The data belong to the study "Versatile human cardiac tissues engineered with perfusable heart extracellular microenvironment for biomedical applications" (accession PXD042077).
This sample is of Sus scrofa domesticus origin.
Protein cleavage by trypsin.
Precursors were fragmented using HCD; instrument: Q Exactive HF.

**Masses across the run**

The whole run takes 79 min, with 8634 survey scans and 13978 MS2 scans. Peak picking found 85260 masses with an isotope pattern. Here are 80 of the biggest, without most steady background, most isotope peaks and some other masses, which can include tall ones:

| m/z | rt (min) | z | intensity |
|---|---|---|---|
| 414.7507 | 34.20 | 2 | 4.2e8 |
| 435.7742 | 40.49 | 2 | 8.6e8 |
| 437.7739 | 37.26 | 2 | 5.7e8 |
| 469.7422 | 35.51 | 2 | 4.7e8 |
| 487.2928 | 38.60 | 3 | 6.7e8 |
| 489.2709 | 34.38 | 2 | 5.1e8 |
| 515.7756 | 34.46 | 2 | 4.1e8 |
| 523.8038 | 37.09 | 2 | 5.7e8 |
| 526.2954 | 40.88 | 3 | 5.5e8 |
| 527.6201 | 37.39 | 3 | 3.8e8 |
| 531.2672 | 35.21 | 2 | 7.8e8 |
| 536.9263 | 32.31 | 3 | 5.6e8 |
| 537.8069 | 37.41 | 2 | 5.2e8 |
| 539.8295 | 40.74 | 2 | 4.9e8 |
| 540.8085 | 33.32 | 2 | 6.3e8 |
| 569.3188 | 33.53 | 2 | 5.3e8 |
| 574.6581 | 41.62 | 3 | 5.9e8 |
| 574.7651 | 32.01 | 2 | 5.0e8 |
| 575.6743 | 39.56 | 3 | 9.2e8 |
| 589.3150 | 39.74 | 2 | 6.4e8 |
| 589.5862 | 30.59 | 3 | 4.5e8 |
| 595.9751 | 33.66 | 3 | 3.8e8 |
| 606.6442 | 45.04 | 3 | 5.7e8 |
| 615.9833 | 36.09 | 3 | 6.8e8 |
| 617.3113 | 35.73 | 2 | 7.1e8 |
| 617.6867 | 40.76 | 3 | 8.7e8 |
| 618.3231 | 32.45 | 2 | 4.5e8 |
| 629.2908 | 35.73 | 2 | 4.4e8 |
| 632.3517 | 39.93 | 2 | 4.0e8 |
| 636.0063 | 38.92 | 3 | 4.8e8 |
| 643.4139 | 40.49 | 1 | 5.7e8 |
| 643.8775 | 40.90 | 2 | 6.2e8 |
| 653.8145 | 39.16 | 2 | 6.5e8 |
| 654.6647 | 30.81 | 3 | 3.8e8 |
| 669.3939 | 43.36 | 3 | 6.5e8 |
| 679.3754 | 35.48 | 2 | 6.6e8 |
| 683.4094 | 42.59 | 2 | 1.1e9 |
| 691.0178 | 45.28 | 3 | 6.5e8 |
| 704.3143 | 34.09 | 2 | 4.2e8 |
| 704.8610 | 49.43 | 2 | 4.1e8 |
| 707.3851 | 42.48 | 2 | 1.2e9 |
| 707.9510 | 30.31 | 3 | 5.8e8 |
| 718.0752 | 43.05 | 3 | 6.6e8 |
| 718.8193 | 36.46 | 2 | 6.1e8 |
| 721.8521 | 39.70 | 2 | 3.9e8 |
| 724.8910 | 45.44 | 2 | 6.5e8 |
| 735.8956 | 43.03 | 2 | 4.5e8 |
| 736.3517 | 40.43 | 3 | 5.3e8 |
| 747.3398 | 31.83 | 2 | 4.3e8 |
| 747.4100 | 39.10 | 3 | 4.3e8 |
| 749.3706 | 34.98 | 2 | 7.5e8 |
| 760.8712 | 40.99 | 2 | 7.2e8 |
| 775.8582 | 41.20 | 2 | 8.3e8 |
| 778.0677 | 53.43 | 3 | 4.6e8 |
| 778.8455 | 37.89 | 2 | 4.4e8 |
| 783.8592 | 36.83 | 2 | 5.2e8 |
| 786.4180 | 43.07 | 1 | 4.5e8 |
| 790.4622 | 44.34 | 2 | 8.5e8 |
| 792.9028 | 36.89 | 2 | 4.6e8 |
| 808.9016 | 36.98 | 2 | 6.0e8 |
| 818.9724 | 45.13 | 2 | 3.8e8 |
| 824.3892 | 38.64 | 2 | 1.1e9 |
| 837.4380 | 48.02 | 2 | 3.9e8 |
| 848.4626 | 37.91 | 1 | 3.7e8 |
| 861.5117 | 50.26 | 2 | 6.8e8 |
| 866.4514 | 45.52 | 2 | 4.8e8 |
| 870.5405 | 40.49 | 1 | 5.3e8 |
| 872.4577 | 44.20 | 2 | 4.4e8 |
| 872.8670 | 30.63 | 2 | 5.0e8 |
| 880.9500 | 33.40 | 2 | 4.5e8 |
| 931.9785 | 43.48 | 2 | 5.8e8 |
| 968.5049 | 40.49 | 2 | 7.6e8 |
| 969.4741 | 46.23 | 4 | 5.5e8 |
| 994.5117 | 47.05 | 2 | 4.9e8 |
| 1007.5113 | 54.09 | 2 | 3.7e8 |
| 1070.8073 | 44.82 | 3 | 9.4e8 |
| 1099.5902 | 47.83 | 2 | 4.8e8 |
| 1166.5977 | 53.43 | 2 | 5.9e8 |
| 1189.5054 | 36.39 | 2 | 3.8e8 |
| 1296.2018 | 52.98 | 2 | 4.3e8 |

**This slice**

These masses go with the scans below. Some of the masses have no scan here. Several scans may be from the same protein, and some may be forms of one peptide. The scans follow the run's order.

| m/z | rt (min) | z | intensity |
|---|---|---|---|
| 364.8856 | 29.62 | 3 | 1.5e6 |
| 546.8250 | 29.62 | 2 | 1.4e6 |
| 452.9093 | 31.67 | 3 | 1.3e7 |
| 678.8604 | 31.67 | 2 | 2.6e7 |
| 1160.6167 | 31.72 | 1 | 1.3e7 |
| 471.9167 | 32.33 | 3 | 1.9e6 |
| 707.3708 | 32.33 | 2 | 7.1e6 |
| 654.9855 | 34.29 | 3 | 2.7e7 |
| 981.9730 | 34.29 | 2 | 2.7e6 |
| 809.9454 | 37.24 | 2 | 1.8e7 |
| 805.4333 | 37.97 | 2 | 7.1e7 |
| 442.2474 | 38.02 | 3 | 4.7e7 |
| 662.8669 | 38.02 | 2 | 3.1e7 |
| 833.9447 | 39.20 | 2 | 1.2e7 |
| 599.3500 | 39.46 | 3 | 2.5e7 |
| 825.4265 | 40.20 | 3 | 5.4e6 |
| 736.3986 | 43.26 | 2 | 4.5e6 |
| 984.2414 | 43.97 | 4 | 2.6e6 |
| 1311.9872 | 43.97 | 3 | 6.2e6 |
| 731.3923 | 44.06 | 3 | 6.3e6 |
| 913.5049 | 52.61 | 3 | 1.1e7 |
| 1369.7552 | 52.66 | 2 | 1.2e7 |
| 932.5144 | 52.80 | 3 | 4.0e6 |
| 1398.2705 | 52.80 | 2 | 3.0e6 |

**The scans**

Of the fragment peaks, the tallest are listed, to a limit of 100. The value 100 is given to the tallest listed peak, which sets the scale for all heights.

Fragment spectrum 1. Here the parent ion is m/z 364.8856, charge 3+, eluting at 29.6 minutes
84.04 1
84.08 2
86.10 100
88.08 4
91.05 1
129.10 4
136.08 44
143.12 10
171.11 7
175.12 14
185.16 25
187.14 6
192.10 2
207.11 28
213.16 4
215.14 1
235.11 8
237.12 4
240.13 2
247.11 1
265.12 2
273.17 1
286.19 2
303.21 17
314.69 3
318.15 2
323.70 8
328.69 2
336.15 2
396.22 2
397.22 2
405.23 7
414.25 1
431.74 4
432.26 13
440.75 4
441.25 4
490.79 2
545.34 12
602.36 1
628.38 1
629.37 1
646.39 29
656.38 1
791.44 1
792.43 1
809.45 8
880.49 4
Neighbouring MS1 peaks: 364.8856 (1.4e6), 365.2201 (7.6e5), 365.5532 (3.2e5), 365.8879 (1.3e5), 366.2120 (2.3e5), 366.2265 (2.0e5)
Suggested sequence: IVAYTIEKR, probability 0.99
From: Titin (A0A8D0P1X1)
Fragment annotation: 84.04 = immonium E-H2O, 84.08 = immonium K-NH3, 86.10 = immonium L/I, 136.08 = immonium Y, 143.12 = internal-VA-CO, 171.11 = internal-VA, 175.12 = y1, 185.16 = a2, 187.14 = internal-TI-CO, 207.11 = internal-AY-CO, 213.16 = b2, 215.14 = internal-TI, 235.11 = internal-AY, 237.12 = internal-YT-CO, 247.11 = internal-YT-H2O, 265.12 = internal-YT, 273.17 = y4^2, 286.19 = y2-NH3, 303.21 = y2, 314.69 = y5-H2O^2, 318.15 = internal-AYT-H2O, 323.70 = y5^2, 336.15 = internal-AYT, 396.22 = y6-H2O^2, 405.23 = y6^2, 414.25 = y3-H2O, 431.74 = y7-H2O^2, 432.26 = y3, 440.75 = y7^2, 441.25 = y7^2 M+1, 545.34 = y4, 628.38 = y5-H2O, 629.37 = y5-NH3, 646.39 = y5, 791.44 = y6-H2O, 809.45 = y6, 880.49 = y7

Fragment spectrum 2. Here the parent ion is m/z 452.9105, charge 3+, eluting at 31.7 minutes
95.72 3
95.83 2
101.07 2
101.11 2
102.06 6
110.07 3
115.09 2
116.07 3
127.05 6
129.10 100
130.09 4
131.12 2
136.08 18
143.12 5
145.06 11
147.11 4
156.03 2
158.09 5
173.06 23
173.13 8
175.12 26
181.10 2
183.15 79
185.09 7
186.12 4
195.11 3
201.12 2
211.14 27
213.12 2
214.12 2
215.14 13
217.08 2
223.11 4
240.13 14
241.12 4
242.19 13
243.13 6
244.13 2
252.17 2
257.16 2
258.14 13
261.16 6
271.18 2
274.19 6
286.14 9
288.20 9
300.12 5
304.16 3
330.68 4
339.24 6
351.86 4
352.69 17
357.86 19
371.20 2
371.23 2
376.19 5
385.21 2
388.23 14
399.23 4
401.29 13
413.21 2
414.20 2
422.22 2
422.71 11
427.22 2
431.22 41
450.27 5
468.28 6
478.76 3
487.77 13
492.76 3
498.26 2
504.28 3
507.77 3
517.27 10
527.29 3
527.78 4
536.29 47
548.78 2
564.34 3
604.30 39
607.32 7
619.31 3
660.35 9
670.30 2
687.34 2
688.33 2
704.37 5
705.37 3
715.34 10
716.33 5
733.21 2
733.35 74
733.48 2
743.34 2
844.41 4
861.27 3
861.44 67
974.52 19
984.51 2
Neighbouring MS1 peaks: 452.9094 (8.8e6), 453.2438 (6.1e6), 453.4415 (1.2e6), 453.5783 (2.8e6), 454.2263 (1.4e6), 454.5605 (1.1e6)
Suggested sequence: DGLPLKESENVR, probability 0.99
From: Titin (A0A8D0P1X1)
Fragment annotation: 101.11 = immonium K, 102.06 = immonium E, 145.06 = a2, 158.09 = y1-NH3, 173.06 = b2, 175.12 = y1, 183.15 = internal-LP-CO, 186.12 = internal-NV-CO, 211.14 = internal-LP, 214.12 = internal-NV, 217.08 = internal-ES, 242.19 = internal-LK, 257.16 = y2-NH3, 258.14 = a3, 274.19 = y2, 286.14 = b3, 339.24 = internal-PLK, 357.86 = y9^3, 388.23 = y3, 422.22 = y7-H2O^2, 422.71 = y7-NH3^2, 431.22 = y7^2, 468.28 = internal-PLKE, 478.76 = y8-H2O^2, 487.77 = y8^2, 517.27 = y4, 527.29 = y9-H2O^2, 527.78 = y9-NH3^2, 536.29 = y9^2, 604.30 = y5, 715.34 = y6-H2O, 733.35 = y6, 844.41 = y7-NH3, 861.44 = y7, 974.52 = y8

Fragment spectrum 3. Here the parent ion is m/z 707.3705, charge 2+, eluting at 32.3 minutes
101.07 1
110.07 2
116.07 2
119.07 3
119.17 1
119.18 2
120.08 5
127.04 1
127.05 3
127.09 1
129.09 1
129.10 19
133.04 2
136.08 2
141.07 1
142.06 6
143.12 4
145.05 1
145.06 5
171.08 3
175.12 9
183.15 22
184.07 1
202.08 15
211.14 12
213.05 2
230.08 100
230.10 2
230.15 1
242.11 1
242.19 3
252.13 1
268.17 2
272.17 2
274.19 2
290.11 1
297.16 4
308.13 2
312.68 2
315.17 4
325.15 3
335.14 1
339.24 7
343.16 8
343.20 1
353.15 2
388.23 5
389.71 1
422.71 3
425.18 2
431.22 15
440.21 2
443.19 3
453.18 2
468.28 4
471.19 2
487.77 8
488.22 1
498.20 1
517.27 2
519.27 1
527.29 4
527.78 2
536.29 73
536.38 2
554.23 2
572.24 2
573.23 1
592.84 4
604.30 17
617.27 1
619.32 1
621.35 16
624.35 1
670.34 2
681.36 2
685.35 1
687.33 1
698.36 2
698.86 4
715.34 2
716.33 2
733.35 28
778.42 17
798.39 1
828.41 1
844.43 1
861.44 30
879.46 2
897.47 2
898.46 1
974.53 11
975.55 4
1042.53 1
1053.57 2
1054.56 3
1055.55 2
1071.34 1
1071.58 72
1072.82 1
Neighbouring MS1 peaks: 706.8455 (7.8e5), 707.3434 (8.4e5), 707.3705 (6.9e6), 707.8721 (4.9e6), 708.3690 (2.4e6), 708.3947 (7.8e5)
Compared with scan 2, the neutral mass is about 57.02 Da heavier. Shared peaks include that scan's y4, y5, y6, y7, y7^2, y8, y8^2 and y9^2. Moved by the same mass: that scan's b2 to 230.08, b3 to 343.16.
Suggested sequence: [Carbamidomethyl]-DGLPLKESENVR, probability 0.85
From: Titin (A0A8D0P1X1)
Fragment annotation: 145.06 = a1, 175.12 = y1, 183.15 = internal-LP-CO, 202.08 = a2, 211.14 = internal-LP, 230.08 = b2, 242.19 = internal-LK, 268.17 = internal-GLP, 274.19 = y2, 315.17 = a3, 325.15 = b3-H2O, 339.24 = internal-PLK, 343.16 = b3, 388.23 = y3, 422.71 = y7-NH3^2, 431.22 = y7^2, 440.21 = b4, 468.28 = internal-PLKE, 487.77 = y8^2, 517.27 = y4, 527.29 = y9-H2O^2, 527.78 = y9-NH3^2, 536.29 = y9^2, 592.84 = y10^2, 604.30 = y5, 621.35 = y11^2, 698.86 = parent-NH3^2, 715.34 = y6-H2O, 733.35 = y6, 861.44 = y7, 879.46 = b8-H2O, 897.47 = b8, 974.53 = y8, 1053.57 = y9-H2O, 1054.56 = y9-NH3, 1071.58 = y9

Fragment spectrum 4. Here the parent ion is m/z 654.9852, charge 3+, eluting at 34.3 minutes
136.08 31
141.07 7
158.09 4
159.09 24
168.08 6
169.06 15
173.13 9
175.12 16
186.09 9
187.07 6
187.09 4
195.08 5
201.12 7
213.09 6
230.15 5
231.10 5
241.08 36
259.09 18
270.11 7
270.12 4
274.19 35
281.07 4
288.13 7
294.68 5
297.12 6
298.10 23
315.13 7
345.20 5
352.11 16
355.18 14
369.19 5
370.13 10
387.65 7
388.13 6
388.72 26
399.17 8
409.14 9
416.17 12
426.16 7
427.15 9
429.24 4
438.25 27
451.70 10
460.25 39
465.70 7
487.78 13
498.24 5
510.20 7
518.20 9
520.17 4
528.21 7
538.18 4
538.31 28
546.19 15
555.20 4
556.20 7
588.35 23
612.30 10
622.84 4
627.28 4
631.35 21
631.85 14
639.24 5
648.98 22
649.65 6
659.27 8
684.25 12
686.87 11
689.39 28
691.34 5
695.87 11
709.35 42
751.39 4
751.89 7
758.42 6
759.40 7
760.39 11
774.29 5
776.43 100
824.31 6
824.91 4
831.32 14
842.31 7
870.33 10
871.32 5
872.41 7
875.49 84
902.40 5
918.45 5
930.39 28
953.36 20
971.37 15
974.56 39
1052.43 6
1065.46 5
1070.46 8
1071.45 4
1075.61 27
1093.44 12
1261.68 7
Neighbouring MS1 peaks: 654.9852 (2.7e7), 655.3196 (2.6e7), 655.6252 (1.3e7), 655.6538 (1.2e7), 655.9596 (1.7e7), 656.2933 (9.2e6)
Suggested sequence: QGEEEEWTVVSTKGEVR, probability 0.99
From: Titin (A0A8D0P1X1)
Fragment annotation: 158.09 = a2, 159.09 = immonium W, 168.08 = b2-H2O, 169.06 = b2-NH3, 173.13 = internal-TV-CO, 175.12 = y1, 186.09 = b2, 187.07 = internal-GE, 201.12 = internal-TV, 230.15 = internal-TK, 231.10 = internal-EE-CO, 241.08 = internal-EE-H2O, 259.09 = internal-EE, 270.12 = internal-WT-H2O, 274.19 = y2, 288.13 = internal-WT, 294.68 = y5^2, 297.12 = b3-H2O, 298.10 = b3-NH3, 315.13 = b3, 345.20 = y6^2, 370.13 = internal-EEE-H2O, 388.13 = internal-EEE, 388.72 = y7^2, 426.16 = b4-H2O, 427.15 = b4-NH3, 429.24 = y8-H2O^2, 438.25 = y8^2, 460.25 = y4, 487.78 = y9^2, 538.31 = y10^2, 555.20 = b5-H2O, 588.35 = y5, 612.30 = y16^3, 622.84 = y11-NH3^2, 631.35 = y11^2, 648.98 = parent-H2O^3, 684.25 = b6-H2O, 686.87 = y12-H2O^2, 689.39 = y6, 695.87 = y12^2, 758.42 = y7-H2O, 759.40 = y7-NH3, 760.39 = y13^2, 776.43 = y7, 824.91 = y14^2, 870.33 = b7-H2O, 875.49 = y8, 971.37 = b8-H2O, 974.56 = y9, 1075.61 = y10, 1261.68 = y11

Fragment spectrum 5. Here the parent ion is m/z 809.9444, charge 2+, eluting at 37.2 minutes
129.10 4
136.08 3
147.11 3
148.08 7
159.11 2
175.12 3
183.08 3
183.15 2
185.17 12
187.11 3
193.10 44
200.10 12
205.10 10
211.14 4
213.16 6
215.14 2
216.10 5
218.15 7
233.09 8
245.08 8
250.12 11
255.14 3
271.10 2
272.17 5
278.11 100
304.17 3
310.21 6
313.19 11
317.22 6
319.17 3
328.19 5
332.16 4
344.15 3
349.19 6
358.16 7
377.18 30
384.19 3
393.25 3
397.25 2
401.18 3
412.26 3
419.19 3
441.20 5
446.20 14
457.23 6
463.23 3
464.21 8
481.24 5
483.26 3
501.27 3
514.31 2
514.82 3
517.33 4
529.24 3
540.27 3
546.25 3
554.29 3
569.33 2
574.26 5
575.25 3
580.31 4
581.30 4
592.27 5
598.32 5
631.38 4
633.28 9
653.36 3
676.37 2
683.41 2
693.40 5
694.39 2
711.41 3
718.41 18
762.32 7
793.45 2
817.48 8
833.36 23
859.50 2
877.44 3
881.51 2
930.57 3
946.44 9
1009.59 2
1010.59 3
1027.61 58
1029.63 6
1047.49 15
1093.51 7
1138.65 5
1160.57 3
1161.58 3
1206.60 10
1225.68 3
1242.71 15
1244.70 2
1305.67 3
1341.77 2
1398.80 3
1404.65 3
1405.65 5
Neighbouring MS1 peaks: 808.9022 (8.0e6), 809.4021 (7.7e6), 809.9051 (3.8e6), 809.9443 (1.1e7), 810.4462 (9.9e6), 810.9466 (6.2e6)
Suggested sequence: [Carbamidomethyl]-YGVSQPLVSNSIVAK, probability 0.90
From: Titin (A0A8D0P1X1)
Fragment annotation: 129.10 = y1-H2O, 136.08 = immonium Y, 147.11 = y1, 159.11 = internal-VS-CO, 183.15 = internal-PL-CO, 185.17 = internal-LV-CO, 187.11 = internal-VS, 193.10 = a1, 211.14 = internal-PL, 213.16 = internal-LV, 216.10 = internal-SQ, 218.15 = y2, 250.12 = a2, 278.11 = b2, 310.21 = internal-PLV, 317.22 = y3, 349.19 = a3, 377.18 = b3, 397.25 = internal-PLVS, 446.20 = b4-H2O, 464.21 = b4, 514.31 = y10^2, 517.33 = y5, 569.33 = y11-H2O^2, 574.26 = b5-H2O, 592.27 = b5, 598.32 = internal-PLVSNS, 631.38 = y6, 718.41 = y7, 817.48 = y8, 930.57 = y9, 1010.59 = y10-NH3, 1027.61 = y10, 1138.65 = y11-NH3, 1225.68 = y12-NH3, 1242.71 = y12, 1341.77 = y13, 1398.80 = y14

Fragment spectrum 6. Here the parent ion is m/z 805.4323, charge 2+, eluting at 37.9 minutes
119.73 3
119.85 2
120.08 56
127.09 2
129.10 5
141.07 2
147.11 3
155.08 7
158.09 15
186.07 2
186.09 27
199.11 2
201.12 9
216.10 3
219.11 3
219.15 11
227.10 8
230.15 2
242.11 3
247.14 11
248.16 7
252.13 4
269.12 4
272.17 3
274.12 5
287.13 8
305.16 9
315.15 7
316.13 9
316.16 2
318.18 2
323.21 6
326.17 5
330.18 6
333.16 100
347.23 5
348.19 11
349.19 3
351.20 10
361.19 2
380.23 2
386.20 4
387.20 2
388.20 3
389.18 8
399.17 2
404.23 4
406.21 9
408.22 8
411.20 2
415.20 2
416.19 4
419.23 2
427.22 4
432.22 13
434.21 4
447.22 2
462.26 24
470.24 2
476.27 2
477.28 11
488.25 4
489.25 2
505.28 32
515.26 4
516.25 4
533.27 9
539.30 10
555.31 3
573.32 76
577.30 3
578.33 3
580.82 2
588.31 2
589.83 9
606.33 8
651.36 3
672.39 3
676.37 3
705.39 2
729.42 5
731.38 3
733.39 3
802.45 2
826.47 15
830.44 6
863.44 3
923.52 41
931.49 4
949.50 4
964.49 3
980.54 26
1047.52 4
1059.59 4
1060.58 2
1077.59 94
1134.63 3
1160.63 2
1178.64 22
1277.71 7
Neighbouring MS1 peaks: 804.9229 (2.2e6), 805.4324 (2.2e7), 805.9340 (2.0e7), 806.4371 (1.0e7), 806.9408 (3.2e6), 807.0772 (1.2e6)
Suggested sequence: NAFVTPGPPGVPEVTK, probability 0.99
From: Titin (A0A8D0P1X1)
Fragment annotation: 120.08 = immonium F, 127.09 = internal-PG-CO, 129.10 = y1-H2O, 147.11 = y1, 155.08 = internal-PG, 158.09 = a2, 186.09 = b2, 199.11 = internal-TP, 201.12 = internal-VT, 219.11 = internal-AF, 219.15 = internal-FV-CO, 227.10 = internal-PE, 230.15 = y2-H2O, 247.14 = internal-FV, 248.16 = y2, 252.13 = internal-PGP, 305.16 = a3, 315.15 = b3-H2O, 316.13 = b3-NH3, 318.18 = internal-AFV, 326.17 = internal-VPE, 330.18 = internal-FVT-H2O, 333.16 = b3, 347.23 = y3, 348.19 = internal-FVT, 351.20 = internal-PPGV, 404.23 = a4, 406.21 = internal-PGPPG, 415.20 = b4-NH3, 419.23 = internal-AFVT, 427.22 = internal-PEVT, 432.22 = b4, 462.26 = y9^2, 476.27 = y4, 505.28 = a5, 515.26 = b5-H2O, 533.27 = b5, 539.30 = y11^2, 555.31 = y5-H2O, 573.32 = y5, 577.30 = internal-PPGVPE, 580.82 = y12-H2O^2, 589.83 = y12^2, 672.39 = y6, 729.42 = y7, 826.47 = y8, 863.44 = b9-H2O, 923.52 = y9, 980.54 = y10, 1059.59 = y11-H2O, 1077.59 = y11, 1160.63 = y12-H2O, 1178.64 = y12, 1277.71 = y13

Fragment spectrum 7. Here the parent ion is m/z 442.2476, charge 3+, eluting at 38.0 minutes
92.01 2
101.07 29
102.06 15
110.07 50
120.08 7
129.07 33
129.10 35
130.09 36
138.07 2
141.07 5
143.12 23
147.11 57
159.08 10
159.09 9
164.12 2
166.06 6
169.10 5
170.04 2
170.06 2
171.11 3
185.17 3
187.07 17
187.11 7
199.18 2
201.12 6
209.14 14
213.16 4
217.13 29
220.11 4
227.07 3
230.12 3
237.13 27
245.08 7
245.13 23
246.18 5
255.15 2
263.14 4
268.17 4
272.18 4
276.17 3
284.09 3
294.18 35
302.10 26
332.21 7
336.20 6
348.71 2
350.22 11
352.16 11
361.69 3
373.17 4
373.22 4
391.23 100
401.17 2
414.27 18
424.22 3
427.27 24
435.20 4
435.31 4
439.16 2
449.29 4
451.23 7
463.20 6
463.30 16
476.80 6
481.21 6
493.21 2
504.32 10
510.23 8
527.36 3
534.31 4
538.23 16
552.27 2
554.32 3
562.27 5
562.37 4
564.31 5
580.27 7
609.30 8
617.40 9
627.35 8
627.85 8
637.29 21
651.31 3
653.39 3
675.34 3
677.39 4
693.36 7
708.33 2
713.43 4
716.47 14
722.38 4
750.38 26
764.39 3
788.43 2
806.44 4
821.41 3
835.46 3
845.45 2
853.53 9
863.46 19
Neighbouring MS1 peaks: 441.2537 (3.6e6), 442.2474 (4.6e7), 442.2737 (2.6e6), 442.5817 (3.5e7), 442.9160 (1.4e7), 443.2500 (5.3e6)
Suggested sequence: AGEDVHVLIPFK, probability 0.99
From: Titin (A0A8D0P1X1)
Fragment annotation: 101.07 = a2, 102.06 = immonium E, 110.07 = immonium H, 120.08 = immonium F, 129.07 = b2, 129.10 = y1-H2O, 130.09 = y1-NH3, 147.11 = y1, 159.08 = internal-GE-CO, 185.17 = internal-VL-CO, 187.07 = internal-GE, 209.14 = internal-VH-CO, 213.16 = internal-VL, 217.13 = internal-PF-CO, 227.07 = internal-ED-H2O, 230.12 = a3, 237.13 = internal-VH, 245.08 = internal-ED, 245.13 = internal-PF, 276.17 = y2-H2O, 284.09 = internal-GED-H2O, 294.18 = y2, 302.10 = internal-GED, 336.20 = internal-VHV, 350.22 = internal-HVL, 352.16 = internal-DVH, 373.22 = y3-H2O, 391.23 = y3, 401.17 = internal-GEDV, 427.27 = y7^2, 449.29 = internal-VHVL, 451.23 = internal-DVHV, 463.30 = internal-HVLI, 476.80 = y8^2, 481.21 = internal-EDVH, 504.32 = y4, 534.31 = y9^2, 617.40 = y5, 627.35 = y11^2, 627.85 = y11^2 M+1, 708.33 = b7, 716.47 = y6, 821.41 = b8, 853.53 = y7

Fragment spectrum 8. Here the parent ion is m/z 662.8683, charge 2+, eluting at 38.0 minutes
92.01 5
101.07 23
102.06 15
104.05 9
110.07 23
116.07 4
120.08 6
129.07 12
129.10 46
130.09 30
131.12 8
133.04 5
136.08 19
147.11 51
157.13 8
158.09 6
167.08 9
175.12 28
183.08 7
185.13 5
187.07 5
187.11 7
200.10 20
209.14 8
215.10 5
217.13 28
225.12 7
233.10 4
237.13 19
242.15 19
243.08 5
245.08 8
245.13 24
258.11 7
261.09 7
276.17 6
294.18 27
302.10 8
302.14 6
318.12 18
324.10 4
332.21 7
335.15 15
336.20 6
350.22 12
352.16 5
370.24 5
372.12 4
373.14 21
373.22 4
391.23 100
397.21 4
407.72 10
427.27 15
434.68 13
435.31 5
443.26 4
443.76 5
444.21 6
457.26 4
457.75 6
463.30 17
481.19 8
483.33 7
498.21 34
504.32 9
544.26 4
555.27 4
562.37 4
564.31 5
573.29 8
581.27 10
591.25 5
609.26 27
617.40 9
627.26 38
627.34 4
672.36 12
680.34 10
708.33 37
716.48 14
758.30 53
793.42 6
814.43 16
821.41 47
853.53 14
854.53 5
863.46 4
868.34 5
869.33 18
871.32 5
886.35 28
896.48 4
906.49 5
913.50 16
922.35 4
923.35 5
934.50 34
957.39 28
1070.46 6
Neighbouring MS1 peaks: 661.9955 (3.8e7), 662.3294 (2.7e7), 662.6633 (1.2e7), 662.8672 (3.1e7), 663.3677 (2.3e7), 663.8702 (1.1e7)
Same neutral mass as scan 7, at another charge and at about the same time. Recurring here: that scan's y2, y3, y4, y5, y6, y7, y7^2 and y11^2.
Suggested sequence: AGEDVHVLIPFK, probability 0.99
From: Titin (A0A8D0P1X1)
Fragment annotation: 101.07 = a2, 102.06 = immonium E, 110.07 = immonium H, 120.08 = immonium F, 129.07 = b2, 129.10 = y1-H2O, 130.09 = y1-NH3, 147.11 = y1, 258.11 = b3, 276.17 = y2-H2O, 294.18 = y2, 302.10 = internal-GED, 336.20 = internal-VHV, 350.22 = internal-HVL, 352.16 = internal-DVH, 373.14 = b4, 373.22 = y3-H2O, 391.23 = y3, 427.27 = y7^2, 463.30 = internal-HVLI, 504.32 = y4, 581.27 = a6, 591.25 = b6-H2O, 609.26 = b6, 617.40 = y5, 627.34 = y11^2, 680.34 = a7, 708.33 = b7, 716.48 = y6, 793.42 = a8, 821.41 = b8, 853.53 = y7, 934.50 = b9
Likely interfering peptide: IQKLESDVLAQMEYC[Carbamidomethyl]R (3+), giving 175.12 = y1, 242.15 = b2, 335.15 = y2, 370.24 = b3, 483.33 = b4, 498.21 = y3, 627.26 = y4, 758.30 = y5, 814.43 = b7, 886.35 = y6, 913.50 = b8, 957.39 = y7

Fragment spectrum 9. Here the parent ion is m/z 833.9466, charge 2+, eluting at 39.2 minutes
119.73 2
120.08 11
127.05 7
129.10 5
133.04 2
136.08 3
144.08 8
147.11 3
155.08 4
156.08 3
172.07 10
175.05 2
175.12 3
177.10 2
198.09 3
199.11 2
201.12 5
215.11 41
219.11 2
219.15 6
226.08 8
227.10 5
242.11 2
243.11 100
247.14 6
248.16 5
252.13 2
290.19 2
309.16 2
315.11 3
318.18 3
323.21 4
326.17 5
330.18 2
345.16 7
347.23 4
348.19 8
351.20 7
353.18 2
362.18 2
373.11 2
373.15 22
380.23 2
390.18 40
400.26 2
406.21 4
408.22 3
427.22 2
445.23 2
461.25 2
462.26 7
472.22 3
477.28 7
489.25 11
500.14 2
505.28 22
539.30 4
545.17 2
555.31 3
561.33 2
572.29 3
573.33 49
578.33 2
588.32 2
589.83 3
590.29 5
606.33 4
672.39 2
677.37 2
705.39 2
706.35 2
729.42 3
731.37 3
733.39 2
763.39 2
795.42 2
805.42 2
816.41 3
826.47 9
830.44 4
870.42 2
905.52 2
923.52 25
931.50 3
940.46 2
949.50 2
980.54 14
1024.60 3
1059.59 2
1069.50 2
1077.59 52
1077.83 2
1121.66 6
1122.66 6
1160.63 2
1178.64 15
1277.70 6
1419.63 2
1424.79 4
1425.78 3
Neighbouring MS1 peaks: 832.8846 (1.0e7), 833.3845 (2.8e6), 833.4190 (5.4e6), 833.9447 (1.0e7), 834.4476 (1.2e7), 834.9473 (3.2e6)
Against scan 6, the neutral mass is about 57.03 Da heavier. The peaks in common include scan 6's y9, y9^2, y10, y11, y11^2, y12, y12^2 and y13. Shifted by that mass: scan 6's b2 to 243.11, b3 to 390.18, b4 to 489.25, b5 to 590.29.
Suggested sequence: [Carbamidomethyl]-NAFVTPGPPGVPEVTK, probability 0.75
From: Titin (A0A8D0P1X1), if the peptide is right
Fragment annotation: 120.08 = immonium F, 129.10 = y1-H2O, 144.08 = a1, 147.11 = y1, 155.08 = internal-PG, 172.07 = b1, 199.11 = internal-TP, 201.12 = internal-VT, 215.11 = a2, 219.11 = internal-AF, 219.15 = internal-FV-CO, 226.08 = b2-NH3, 227.10 = internal-PE, 243.11 = b2, 247.14 = internal-FV, 248.16 = y2, 252.13 = internal-PGP, 309.16 = internal-GPPG, 318.18 = internal-AFV, 326.17 = internal-VPE, 330.18 = internal-FVT-H2O, 347.23 = y3, 348.19 = internal-FVT, 351.20 = internal-PPGV, 353.18 = internal-TPGP, 362.18 = a3, 373.15 = b3-NH3, 390.18 = b3, 406.21 = internal-PGPPG, 427.22 = internal-PEVT, 461.25 = a4, 462.26 = y9^2, 472.22 = b4-NH3, 489.25 = b4, 505.28 = internal-PGPPGV, 539.30 = y11^2, 555.31 = y5-H2O, 572.29 = b5-H2O, 573.33 = y5, 589.83 = y12^2, 590.29 = b5, 672.39 = y6, 729.42 = y7, 826.47 = y8, 923.52 = y9, 980.54 = y10, 1059.59 = y11-H2O, 1077.59 = y11, 1160.63 = y12-H2O, 1178.64 = y12, 1277.70 = y13, 1424.79 = y14

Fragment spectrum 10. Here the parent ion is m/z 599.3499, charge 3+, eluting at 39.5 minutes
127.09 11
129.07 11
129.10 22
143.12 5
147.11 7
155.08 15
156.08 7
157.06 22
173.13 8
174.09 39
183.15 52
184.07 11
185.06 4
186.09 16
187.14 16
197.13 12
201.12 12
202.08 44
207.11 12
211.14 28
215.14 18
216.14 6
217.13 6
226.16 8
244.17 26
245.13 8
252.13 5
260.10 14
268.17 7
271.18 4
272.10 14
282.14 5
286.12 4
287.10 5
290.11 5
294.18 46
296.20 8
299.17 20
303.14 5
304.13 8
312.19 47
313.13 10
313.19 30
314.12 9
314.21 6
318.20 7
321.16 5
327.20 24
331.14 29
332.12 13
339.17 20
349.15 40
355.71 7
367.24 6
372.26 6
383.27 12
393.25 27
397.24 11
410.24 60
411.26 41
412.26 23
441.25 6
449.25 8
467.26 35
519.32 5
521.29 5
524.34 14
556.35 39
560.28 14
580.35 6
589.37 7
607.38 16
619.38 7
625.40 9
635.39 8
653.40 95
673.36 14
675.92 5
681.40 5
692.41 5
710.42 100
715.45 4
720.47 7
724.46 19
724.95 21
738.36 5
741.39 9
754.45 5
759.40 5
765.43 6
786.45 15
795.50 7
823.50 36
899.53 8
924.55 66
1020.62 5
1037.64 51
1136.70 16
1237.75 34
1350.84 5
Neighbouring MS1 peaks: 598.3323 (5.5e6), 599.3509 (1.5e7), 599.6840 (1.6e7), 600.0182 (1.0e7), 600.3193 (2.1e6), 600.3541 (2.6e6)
Suggested sequence: NSFPITVITLGPPSKPK, probability 0.99
From: Titin (A0A8D0P1X1)
Fragment annotation: 127.09 = internal-GP-CO, 129.10 = y1-H2O, 147.11 = y1, 155.08 = internal-GP, 173.13 = internal-TV-CO, 174.09 = a2, 183.15 = internal-PI-CO, 184.07 = b2-H2O, 185.06 = b2-NH3, 187.14 = internal-IT-CO, 197.13 = internal-IT-H2O, 201.12 = internal-TV, 202.08 = b2, 211.14 = internal-PI, 215.14 = internal-IT, 216.14 = internal-SK, 217.13 = internal-FP-CO, 226.16 = y2-H2O, 244.17 = y2, 245.13 = internal-FP, 252.13 = internal-GPP, 268.17 = internal-LGP, 282.14 = internal-PPS, 294.18 = internal-PIT-H2O, 296.20 = internal-ITV-H2O, 312.19 = internal-PIT, 313.19 = internal-PSK, 314.21 = internal-ITV, 318.20 = y6-H2O^2, 321.16 = a3, 327.20 = y6^2, 331.14 = b3-H2O, 332.12 = b3-NH3, 339.17 = internal-GPPS, 349.15 = b3, 355.71 = y7^2, 372.26 = y3, 410.24 = internal-PPSK, 411.26 = internal-PITV, 412.26 = y8^2, 519.32 = y10^2, 524.34 = internal-PITVI, 556.35 = y5, 619.38 = y12^2, 625.40 = internal-PITVIT, 635.39 = y6-H2O, 653.40 = y6, 675.92 = y13^2, 692.41 = y7-H2O, 710.42 = y7, 715.45 = y14-H2O^2, 741.39 = b7-H2O, 759.40 = b7, 823.50 = y8, 924.55 = y9, 1037.64 = y10, 1136.70 = y11, 1237.75 = y12, 1350.84 = y13

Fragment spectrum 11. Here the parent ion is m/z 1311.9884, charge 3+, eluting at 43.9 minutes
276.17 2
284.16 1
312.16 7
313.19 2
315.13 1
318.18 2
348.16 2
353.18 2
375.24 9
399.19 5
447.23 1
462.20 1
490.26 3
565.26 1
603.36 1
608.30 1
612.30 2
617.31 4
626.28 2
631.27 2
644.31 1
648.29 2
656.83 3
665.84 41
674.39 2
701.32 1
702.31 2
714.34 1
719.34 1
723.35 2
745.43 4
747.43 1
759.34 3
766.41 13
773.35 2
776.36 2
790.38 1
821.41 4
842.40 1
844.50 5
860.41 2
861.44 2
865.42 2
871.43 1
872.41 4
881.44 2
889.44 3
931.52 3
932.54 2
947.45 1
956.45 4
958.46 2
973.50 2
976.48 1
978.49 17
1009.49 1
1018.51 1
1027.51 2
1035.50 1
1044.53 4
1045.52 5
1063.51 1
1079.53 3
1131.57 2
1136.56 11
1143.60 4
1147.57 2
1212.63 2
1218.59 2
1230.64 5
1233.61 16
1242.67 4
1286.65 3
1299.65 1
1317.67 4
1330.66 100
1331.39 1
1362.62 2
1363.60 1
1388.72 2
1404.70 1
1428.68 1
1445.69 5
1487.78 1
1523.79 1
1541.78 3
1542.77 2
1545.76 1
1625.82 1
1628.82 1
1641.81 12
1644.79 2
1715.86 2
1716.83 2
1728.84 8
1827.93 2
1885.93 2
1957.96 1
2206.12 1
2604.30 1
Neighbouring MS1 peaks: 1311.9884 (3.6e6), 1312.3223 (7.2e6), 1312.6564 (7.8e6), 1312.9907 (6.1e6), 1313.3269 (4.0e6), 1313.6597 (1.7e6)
Suggested sequence: VFAENSAGLSSPSDPSKFTLAVSPVDPPGTPDYIDVTR, probability 0.99
From: Titin (A0A8D0P1X1)
Fragment annotation: 276.17 = y2, 284.16 = internal-VSP, 312.16 = internal-PVD, 313.19 = internal-PSK, 315.13 = internal-AEN, 318.18 = b3, 348.16 = internal-FAE, 353.18 = internal-PPGT, 375.24 = y3, 399.19 = internal-SPVD, 447.23 = b4, 462.20 = internal-FAEN, 490.26 = y4, 565.26 = internal-PPGTPD, 608.30 = y11-H2O^2, 612.30 = internal-PSDPSK, 617.31 = y11^2, 631.27 = b6-NH3, 648.29 = b6, 656.83 = y12-H2O^2, 665.84 = y12^2, 701.32 = b7-H2O, 702.31 = b7-NH3, 714.34 = y13-H2O^2, 719.34 = b7, 723.35 = y13^2, 759.34 = b8-NH3, 766.41 = y6, 776.36 = b8, 821.41 = y15^2, 871.43 = b9-H2O, 872.41 = b9-NH3, 881.44 = y7, 889.44 = b9, 958.46 = b10-H2O, 976.48 = b10, 978.49 = y8, 1009.49 = b20-H2O^2, 1018.51 = b20^2, 1045.52 = b21-NH3^2, 1063.51 = b11, 1079.53 = y9, 1136.56 = y10, 1233.61 = y11, 1330.66 = y12, 1362.62 = b14, 1445.69 = y13, 1641.81 = y15, 1728.84 = y16, 1827.93 = y17, 2206.12 = b22, 2604.30 = b26

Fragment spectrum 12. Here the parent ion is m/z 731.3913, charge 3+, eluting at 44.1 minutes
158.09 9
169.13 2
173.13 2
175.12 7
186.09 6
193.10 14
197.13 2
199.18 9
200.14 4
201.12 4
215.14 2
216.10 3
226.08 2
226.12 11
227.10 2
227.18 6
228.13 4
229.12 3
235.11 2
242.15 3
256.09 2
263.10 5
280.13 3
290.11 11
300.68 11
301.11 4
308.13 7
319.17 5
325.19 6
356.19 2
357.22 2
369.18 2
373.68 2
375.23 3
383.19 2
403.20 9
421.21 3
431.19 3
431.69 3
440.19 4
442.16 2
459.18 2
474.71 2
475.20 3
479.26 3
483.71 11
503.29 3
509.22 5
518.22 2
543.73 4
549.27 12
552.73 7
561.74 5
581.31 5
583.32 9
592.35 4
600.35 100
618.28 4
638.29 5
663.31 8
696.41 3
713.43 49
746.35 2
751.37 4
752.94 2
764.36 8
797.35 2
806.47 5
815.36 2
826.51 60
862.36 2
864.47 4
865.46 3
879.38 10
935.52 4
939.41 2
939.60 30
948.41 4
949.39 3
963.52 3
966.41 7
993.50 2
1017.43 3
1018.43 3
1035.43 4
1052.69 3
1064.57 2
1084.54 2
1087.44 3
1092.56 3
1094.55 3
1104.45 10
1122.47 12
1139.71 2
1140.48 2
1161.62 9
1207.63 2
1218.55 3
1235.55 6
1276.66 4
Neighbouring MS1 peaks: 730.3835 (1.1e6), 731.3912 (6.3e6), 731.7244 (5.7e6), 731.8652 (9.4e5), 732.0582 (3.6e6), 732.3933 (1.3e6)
Suggested sequence: [Carbamidomethyl]-YSIQNTDSSSLLIIPQVTR, probability 0.65
From: Titin (A0A8D0P1X1), if the peptide is right
Fragment annotation: 158.09 = y1-NH3, 173.13 = internal-SI-CO, 175.12 = y1, 193.10 = a1, 199.18 = internal-LL-CO, 200.14 = internal-QV-CO, 201.12 = internal-SI, 216.10 = internal-NT, 226.12 = internal-PQ, 227.18 = internal-LL, 228.13 = internal-QV, 242.15 = internal-IQ, 280.13 = a2, 290.11 = b2-H2O, 300.68 = y5^2, 308.13 = b2, 325.19 = internal-PQV, 356.19 = internal-IQN, 357.22 = y6^2, 375.23 = y3, 403.20 = b3-H2O, 421.21 = b3, 459.18 = internal-QNTD, 503.29 = y4, 549.27 = b4, 583.32 = y5-NH3, 600.35 = y5, 663.31 = b5, 696.41 = y6-NH3, 713.43 = y6, 746.35 = b6-H2O, 764.36 = b6, 826.51 = y7, 862.36 = b7-NH3, 879.38 = b7, 939.60 = y8, 948.41 = b8-H2O, 949.39 = b8-NH3, 966.41 = b8, 1035.43 = b9-H2O, 1052.69 = y9, 1122.47 = b10-H2O, 1139.71 = y10, 1140.48 = b10, 1235.55 = b11-H2O

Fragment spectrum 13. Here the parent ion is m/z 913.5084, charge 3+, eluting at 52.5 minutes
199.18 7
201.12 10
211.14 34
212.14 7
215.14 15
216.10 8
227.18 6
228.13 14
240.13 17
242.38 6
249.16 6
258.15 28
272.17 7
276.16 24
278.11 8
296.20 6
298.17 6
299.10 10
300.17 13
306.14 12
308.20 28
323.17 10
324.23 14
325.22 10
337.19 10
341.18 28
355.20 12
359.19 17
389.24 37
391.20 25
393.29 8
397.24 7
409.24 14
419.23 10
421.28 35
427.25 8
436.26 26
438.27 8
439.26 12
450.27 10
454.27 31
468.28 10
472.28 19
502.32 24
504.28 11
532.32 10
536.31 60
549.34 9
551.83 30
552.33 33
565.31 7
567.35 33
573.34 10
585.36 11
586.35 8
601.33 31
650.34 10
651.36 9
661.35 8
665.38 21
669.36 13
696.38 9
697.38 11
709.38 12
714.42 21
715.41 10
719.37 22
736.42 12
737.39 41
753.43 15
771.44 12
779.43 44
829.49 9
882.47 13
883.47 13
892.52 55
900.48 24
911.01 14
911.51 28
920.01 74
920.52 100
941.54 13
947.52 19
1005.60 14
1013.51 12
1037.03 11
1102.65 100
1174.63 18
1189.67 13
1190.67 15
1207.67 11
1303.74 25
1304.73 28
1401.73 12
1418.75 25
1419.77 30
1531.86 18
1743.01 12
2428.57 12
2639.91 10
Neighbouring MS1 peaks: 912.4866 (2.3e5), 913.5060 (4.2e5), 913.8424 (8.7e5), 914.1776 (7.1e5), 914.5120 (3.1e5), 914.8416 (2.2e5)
Suggested sequence: GTVTLLWEPPLIDGGSPIINYIIEK, probability 0.99
From: Titin (A0A8D0P1X1)
Fragment annotation: 199.18 = internal-LL-CO, 201.12 = internal-TV, 211.14 = internal-PL, 215.14 = internal-TL, 227.18 = internal-LL, 228.13 = internal-IN, 240.13 = b3-H2O, 258.15 = b3, 272.17 = internal-LW-CO, 276.16 = y2, 278.11 = internal-NY, 298.17 = internal-SPI, 300.17 = internal-LW, 308.20 = internal-PPL, 324.23 = internal-PLI, 341.18 = b4-H2O, 355.20 = internal-GSPI, 359.19 = b4, 389.24 = y3, 391.20 = internal-INY, 421.28 = internal-PPLI, 438.27 = internal-PIIN, 439.26 = internal-PLID, 454.27 = b5-H2O, 472.28 = b5, 502.32 = y4, 504.28 = internal-IINY, 536.31 = internal-PPLID, 551.83 = y9^2, 552.33 = y9^2 M+1, 567.35 = b6-H2O, 585.36 = b6, 601.33 = internal-PIINY, 665.38 = y5, 714.42 = internal-PIINYI, 753.43 = b7-H2O, 771.44 = b7, 779.43 = y6, 882.47 = b8-H2O, 892.52 = y7, 900.48 = b8, 911.01 = y17-H2O^2, 911.51 = y17-NH3^2, 920.01 = y17^2, 920.52 = y17^2 M+1, 1005.60 = y8, 1102.65 = y9, 1189.67 = y10, 1190.67 = y21^2, 1207.67 = b11, 1303.74 = y12, 1401.73 = y13-NH3, 1418.75 = y13, 1531.86 = y14

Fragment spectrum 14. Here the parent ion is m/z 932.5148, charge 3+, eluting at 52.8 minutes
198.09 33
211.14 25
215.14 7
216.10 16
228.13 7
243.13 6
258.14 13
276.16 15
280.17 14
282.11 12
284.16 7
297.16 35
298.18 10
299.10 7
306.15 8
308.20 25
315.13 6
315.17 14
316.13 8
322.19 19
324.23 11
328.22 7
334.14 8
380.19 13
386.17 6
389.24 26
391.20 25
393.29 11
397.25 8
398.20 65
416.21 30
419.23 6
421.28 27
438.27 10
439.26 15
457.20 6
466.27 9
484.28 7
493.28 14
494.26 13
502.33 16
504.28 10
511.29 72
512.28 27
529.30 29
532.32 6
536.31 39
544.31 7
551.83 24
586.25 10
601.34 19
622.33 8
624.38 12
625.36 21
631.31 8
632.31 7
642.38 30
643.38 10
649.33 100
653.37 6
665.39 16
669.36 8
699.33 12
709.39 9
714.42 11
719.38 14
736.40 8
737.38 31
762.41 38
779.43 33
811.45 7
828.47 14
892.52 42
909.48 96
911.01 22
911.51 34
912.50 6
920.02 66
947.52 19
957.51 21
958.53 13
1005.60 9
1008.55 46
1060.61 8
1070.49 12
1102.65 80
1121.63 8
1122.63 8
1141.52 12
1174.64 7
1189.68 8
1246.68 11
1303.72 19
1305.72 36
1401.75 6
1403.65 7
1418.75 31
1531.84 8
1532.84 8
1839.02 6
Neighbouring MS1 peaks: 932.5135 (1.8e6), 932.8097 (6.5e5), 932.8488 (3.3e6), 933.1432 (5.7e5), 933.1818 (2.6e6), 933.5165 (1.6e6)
Relative to scan 13, this peptide measures about 57.02 Da heavier. Shared peaks include scan 13's y8, y9, y9^2, y10, y12, y13, y14 and y17^2. Shifted by that mass: that scan's b3 to 315.17, b4 to 416.21, b5 to 529.30, b6 to 642.38, b7 to 828.47.
Suggested sequence: [Carbamidomethyl]-GTVTLLWEPPLIDGGSPIINYIIEK, probability 0.70
From: Titin (A0A8D0P1X1), if the peptide is right
Fragment annotation: 198.09 = b2-H2O, 211.14 = internal-PL, 215.14 = internal-TL, 216.10 = b2, 228.13 = internal-IN, 243.13 = internal-IE, 258.14 = y2-H2O, 276.16 = y2, 280.17 = internal-SPI-H2O, 297.16 = b3-H2O, 298.18 = internal-SPI, 308.20 = internal-PPL, 315.17 = b3, 316.13 = internal-WE, 324.23 = internal-PLI, 328.22 = internal-TLL, 389.24 = y3, 391.20 = internal-INY, 398.20 = b4-H2O, 416.21 = b4, 421.28 = internal-PPLI, 438.27 = internal-PIIN, 439.26 = internal-PLID, 502.33 = y4, 504.28 = internal-IINY, 511.29 = b5-H2O, 529.30 = b5, 536.31 = internal-PPLID, 551.83 = y9^2, 601.34 = internal-PIINY, 642.38 = b6, 665.39 = y5, 714.42 = internal-PIINYI, 779.43 = y6, 828.47 = b7, 892.52 = y7, 911.01 = y17-H2O^2, 911.51 = y17-NH3^2, 920.02 = y17^2, 957.51 = b8, 1005.60 = y8, 1102.65 = y9, 1189.68 = y10, 1246.68 = b11-H2O, 1303.72 = y12, 1418.75 = y13, 1531.84 = y14, 1532.84 = y14 M+1, 1839.02 = y17

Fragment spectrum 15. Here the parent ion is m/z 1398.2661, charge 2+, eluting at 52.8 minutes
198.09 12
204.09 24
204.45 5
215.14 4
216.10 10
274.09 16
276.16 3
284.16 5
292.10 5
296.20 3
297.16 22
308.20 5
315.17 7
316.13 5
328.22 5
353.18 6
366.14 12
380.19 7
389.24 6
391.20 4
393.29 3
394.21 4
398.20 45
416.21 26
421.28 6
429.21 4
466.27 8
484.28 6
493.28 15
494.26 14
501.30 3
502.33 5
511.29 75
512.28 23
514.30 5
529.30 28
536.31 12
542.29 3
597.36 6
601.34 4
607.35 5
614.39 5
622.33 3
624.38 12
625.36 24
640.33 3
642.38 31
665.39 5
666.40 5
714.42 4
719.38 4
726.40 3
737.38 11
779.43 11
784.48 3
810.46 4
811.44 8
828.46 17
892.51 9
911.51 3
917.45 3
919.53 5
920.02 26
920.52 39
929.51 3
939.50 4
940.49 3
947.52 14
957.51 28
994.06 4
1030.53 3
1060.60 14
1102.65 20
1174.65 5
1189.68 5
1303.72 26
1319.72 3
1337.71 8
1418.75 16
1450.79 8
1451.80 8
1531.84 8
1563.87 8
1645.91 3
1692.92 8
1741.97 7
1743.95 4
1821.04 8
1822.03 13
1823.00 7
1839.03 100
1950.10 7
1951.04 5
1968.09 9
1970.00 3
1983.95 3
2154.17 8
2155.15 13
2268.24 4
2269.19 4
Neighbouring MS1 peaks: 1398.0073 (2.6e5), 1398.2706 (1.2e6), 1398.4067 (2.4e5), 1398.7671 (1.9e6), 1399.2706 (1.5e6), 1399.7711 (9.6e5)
Against scan 13, the neutral mass is about 57.01 Da heavier. The peaks in common include that scan's y6, y7, y9, y10, y12, y13, y14 and y17^2. Moved by the same mass: scan 13's b3 to 315.17, b4 to 416.21, b5 to 529.30, b6 to 642.38, b7 to 828.46.
Suggested sequence: [Carbamidomethyl]-GTVTLLWEPPLIDGGSPIINYIIEK, probability 0.70
From: Titin (A0A8D0P1X1), if the peptide is right
Fragment annotation: 198.09 = b2-H2O, 215.14 = internal-TL, 216.10 = b2, 276.16 = y2, 297.16 = b3-H2O, 308.20 = internal-PPL, 315.17 = b3, 316.13 = internal-WE, 328.22 = internal-TLL, 389.24 = y3, 391.20 = internal-INY, 398.20 = b4-H2O, 416.21 = b4, 421.28 = internal-PPLI, 429.21 = internal-LWE, 501.30 = a5, 502.33 = y4, 511.29 = b5-H2O, 514.30 = internal-TLLW, 529.30 = b5, 536.31 = internal-PPLID, 542.29 = internal-LLWE, 601.34 = internal-PIINY, 614.39 = a6, 624.38 = b6-H2O, 642.38 = b6, 665.39 = y5, 714.42 = internal-PIINYI, 779.43 = y6, 810.46 = b7-H2O, 828.46 = b7, 892.51 = y7, 911.51 = y17-NH3^2, 920.02 = y17^2, 920.52 = y17^2 M+1, 929.51 = a8, 939.50 = b8-H2O, 957.51 = b8, 1102.65 = y9, 1189.68 = y10, 1303.72 = y12, 1418.75 = y13, 1531.84 = y14, 1741.97 = y16, 1839.03 = y17, 1951.04 = y18-NH3

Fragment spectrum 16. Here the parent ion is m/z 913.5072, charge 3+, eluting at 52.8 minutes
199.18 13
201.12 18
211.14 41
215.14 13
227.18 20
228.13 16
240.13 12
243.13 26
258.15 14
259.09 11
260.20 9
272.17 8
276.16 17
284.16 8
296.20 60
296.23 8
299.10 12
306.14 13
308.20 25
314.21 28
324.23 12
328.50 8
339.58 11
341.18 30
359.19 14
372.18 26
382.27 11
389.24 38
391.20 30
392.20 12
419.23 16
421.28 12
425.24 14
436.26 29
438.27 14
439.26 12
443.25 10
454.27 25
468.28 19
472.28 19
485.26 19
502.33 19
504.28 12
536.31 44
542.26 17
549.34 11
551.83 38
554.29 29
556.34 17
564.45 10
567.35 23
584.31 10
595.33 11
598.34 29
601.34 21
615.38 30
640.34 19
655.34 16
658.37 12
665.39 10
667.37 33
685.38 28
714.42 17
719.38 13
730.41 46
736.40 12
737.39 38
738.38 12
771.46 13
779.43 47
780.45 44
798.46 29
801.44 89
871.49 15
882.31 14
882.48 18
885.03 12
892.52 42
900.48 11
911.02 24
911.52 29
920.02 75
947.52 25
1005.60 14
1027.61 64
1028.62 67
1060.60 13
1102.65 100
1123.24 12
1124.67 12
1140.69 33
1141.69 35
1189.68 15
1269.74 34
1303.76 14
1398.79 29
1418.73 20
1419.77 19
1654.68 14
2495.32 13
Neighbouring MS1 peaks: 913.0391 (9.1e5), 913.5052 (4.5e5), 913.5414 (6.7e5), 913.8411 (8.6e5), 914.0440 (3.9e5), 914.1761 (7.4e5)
Same precursor as scan 13 and at about the same time. The peaks in common include scan 13's y5, y6, y7, y8, y9, y9^2, y10 and y17^2.
Suggested sequence: GTVTLLWEPPLIDGGSPIINYIIEK, probability 0.99
From: Titin (A0A8D0P1X1)
Fragment annotation: 240.13 = b3-H2O, 258.15 = b3, 276.16 = y2, 308.20 = internal-PPL, 324.23 = internal-PLI, 341.18 = b4-H2O, 359.19 = b4, 389.24 = y3, 391.20 = internal-INY, 421.28 = internal-PPLI, 438.27 = internal-PIIN, 439.26 = internal-PLID, 454.27 = b5-H2O, 472.28 = b5, 502.33 = y4, 536.31 = internal-PPLID, 551.83 = y9^2, 567.35 = b6-H2O, 601.34 = internal-PIINY, 665.39 = y5, 779.43 = y6, 871.49 = y16^2, 882.48 = b8-H2O, 892.52 = y7, 900.48 = b8, 911.02 = y17-H2O^2, 911.52 = y17-H2O^2 M+1, 920.02 = y17^2, 1005.60 = y8, 1102.65 = y9, 1189.68 = y10
Likely interfering peptide: LSLLEELILADNQLLK (2+), giving 201.12 = b2, 260.20 = y2, 314.21 = b3, 556.34 = b5, 615.38 = y5, 685.38 = b6, 730.41 = y6, 798.46 = b7, 801.44 = y7, 1027.61 = y9, 1269.74 = y11, 1398.79 = y12

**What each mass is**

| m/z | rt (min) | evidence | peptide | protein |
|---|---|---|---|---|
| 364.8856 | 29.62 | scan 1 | IVAYTIEKR | Titin (A0A8D0P1X1) |
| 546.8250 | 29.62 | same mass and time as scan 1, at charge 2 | IVAYTIEKR | Titin (A0A8D0P1X1) |
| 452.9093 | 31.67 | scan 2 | DGLPLKESENVR | Titin (A0A8D0P1X1) |
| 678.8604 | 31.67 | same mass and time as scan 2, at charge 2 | DGLPLKESENVR | Titin (A0A8D0P1X1) |
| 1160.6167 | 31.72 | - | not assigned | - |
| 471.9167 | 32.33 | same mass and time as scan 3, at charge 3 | [Carbamidomethyl]-DGLPLKESENVR | Titin (A0A8D0P1X1) |
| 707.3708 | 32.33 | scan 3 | [Carbamidomethyl]-DGLPLKESENVR | Titin (A0A8D0P1X1) |
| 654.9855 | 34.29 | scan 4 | QGEEEEWTVVSTKGEVR | Titin (A0A8D0P1X1) |
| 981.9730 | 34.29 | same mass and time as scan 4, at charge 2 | QGEEEEWTVVSTKGEVR | Titin (A0A8D0P1X1) |
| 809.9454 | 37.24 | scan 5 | [Carbamidomethyl]-YGVSQPLVSNSIVAK | Titin (A0A8D0P1X1) |
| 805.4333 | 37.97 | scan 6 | NAFVTPGPPGVPEVTK | Titin (A0A8D0P1X1) |
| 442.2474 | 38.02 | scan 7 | AGEDVHVLIPFK | Titin (A0A8D0P1X1) |
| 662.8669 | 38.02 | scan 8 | AGEDVHVLIPFK | Titin (A0A8D0P1X1) |
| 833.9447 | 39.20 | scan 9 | [Carbamidomethyl]-NAFVTPGPPGVPEVTK (uncertain) | Titin (A0A8D0P1X1), if the peptide is right |
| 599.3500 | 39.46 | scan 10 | NSFPITVITLGPPSKPK | Titin (A0A8D0P1X1) |
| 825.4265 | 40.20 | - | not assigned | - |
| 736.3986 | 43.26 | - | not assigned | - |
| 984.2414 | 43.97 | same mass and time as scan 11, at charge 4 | VFAENSAGLSSPSDPSKFTLAVSPVDPPGTPDYIDVTR | Titin (A0A8D0P1X1) |
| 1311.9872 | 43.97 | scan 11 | VFAENSAGLSSPSDPSKFTLAVSPVDPPGTPDYIDVTR | Titin (A0A8D0P1X1) |
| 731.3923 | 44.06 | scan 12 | [Carbamidomethyl]-YSIQNTDSSSLLIIPQVTR (uncertain) | Titin (A0A8D0P1X1), if the peptide is right |
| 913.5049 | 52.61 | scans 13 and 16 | GTVTLLWEPPLIDGGSPIINYIIEK | Titin (A0A8D0P1X1) |
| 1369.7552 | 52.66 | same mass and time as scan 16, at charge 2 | GTVTLLWEPPLIDGGSPIINYIIEK | Titin (A0A8D0P1X1) |
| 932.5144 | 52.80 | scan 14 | [Carbamidomethyl]-GTVTLLWEPPLIDGGSPIINYIIEK (uncertain) | Titin (A0A8D0P1X1), if the peptide is right |
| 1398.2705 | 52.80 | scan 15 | [Carbamidomethyl]-GTVTLLWEPPLIDGGSPIINYIIEK (uncertain) | Titin (A0A8D0P1X1), if the peptide is right |

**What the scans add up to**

- Scans 1, 2, 3, 4, 5, 6, 7, 8, 10, 11, 13 and 16: 9 peptides of Titin (A0A8D0P1X1). These scans cover residues 20669-20684, 20815-20831, 20893-20904, 20988-21012, 21208-21219, 21253-21269, 21345-21359, 21439-21476 and 21494-21502 of its 27034 residues. Scans 9, 12, 14 and 15 may belong here too.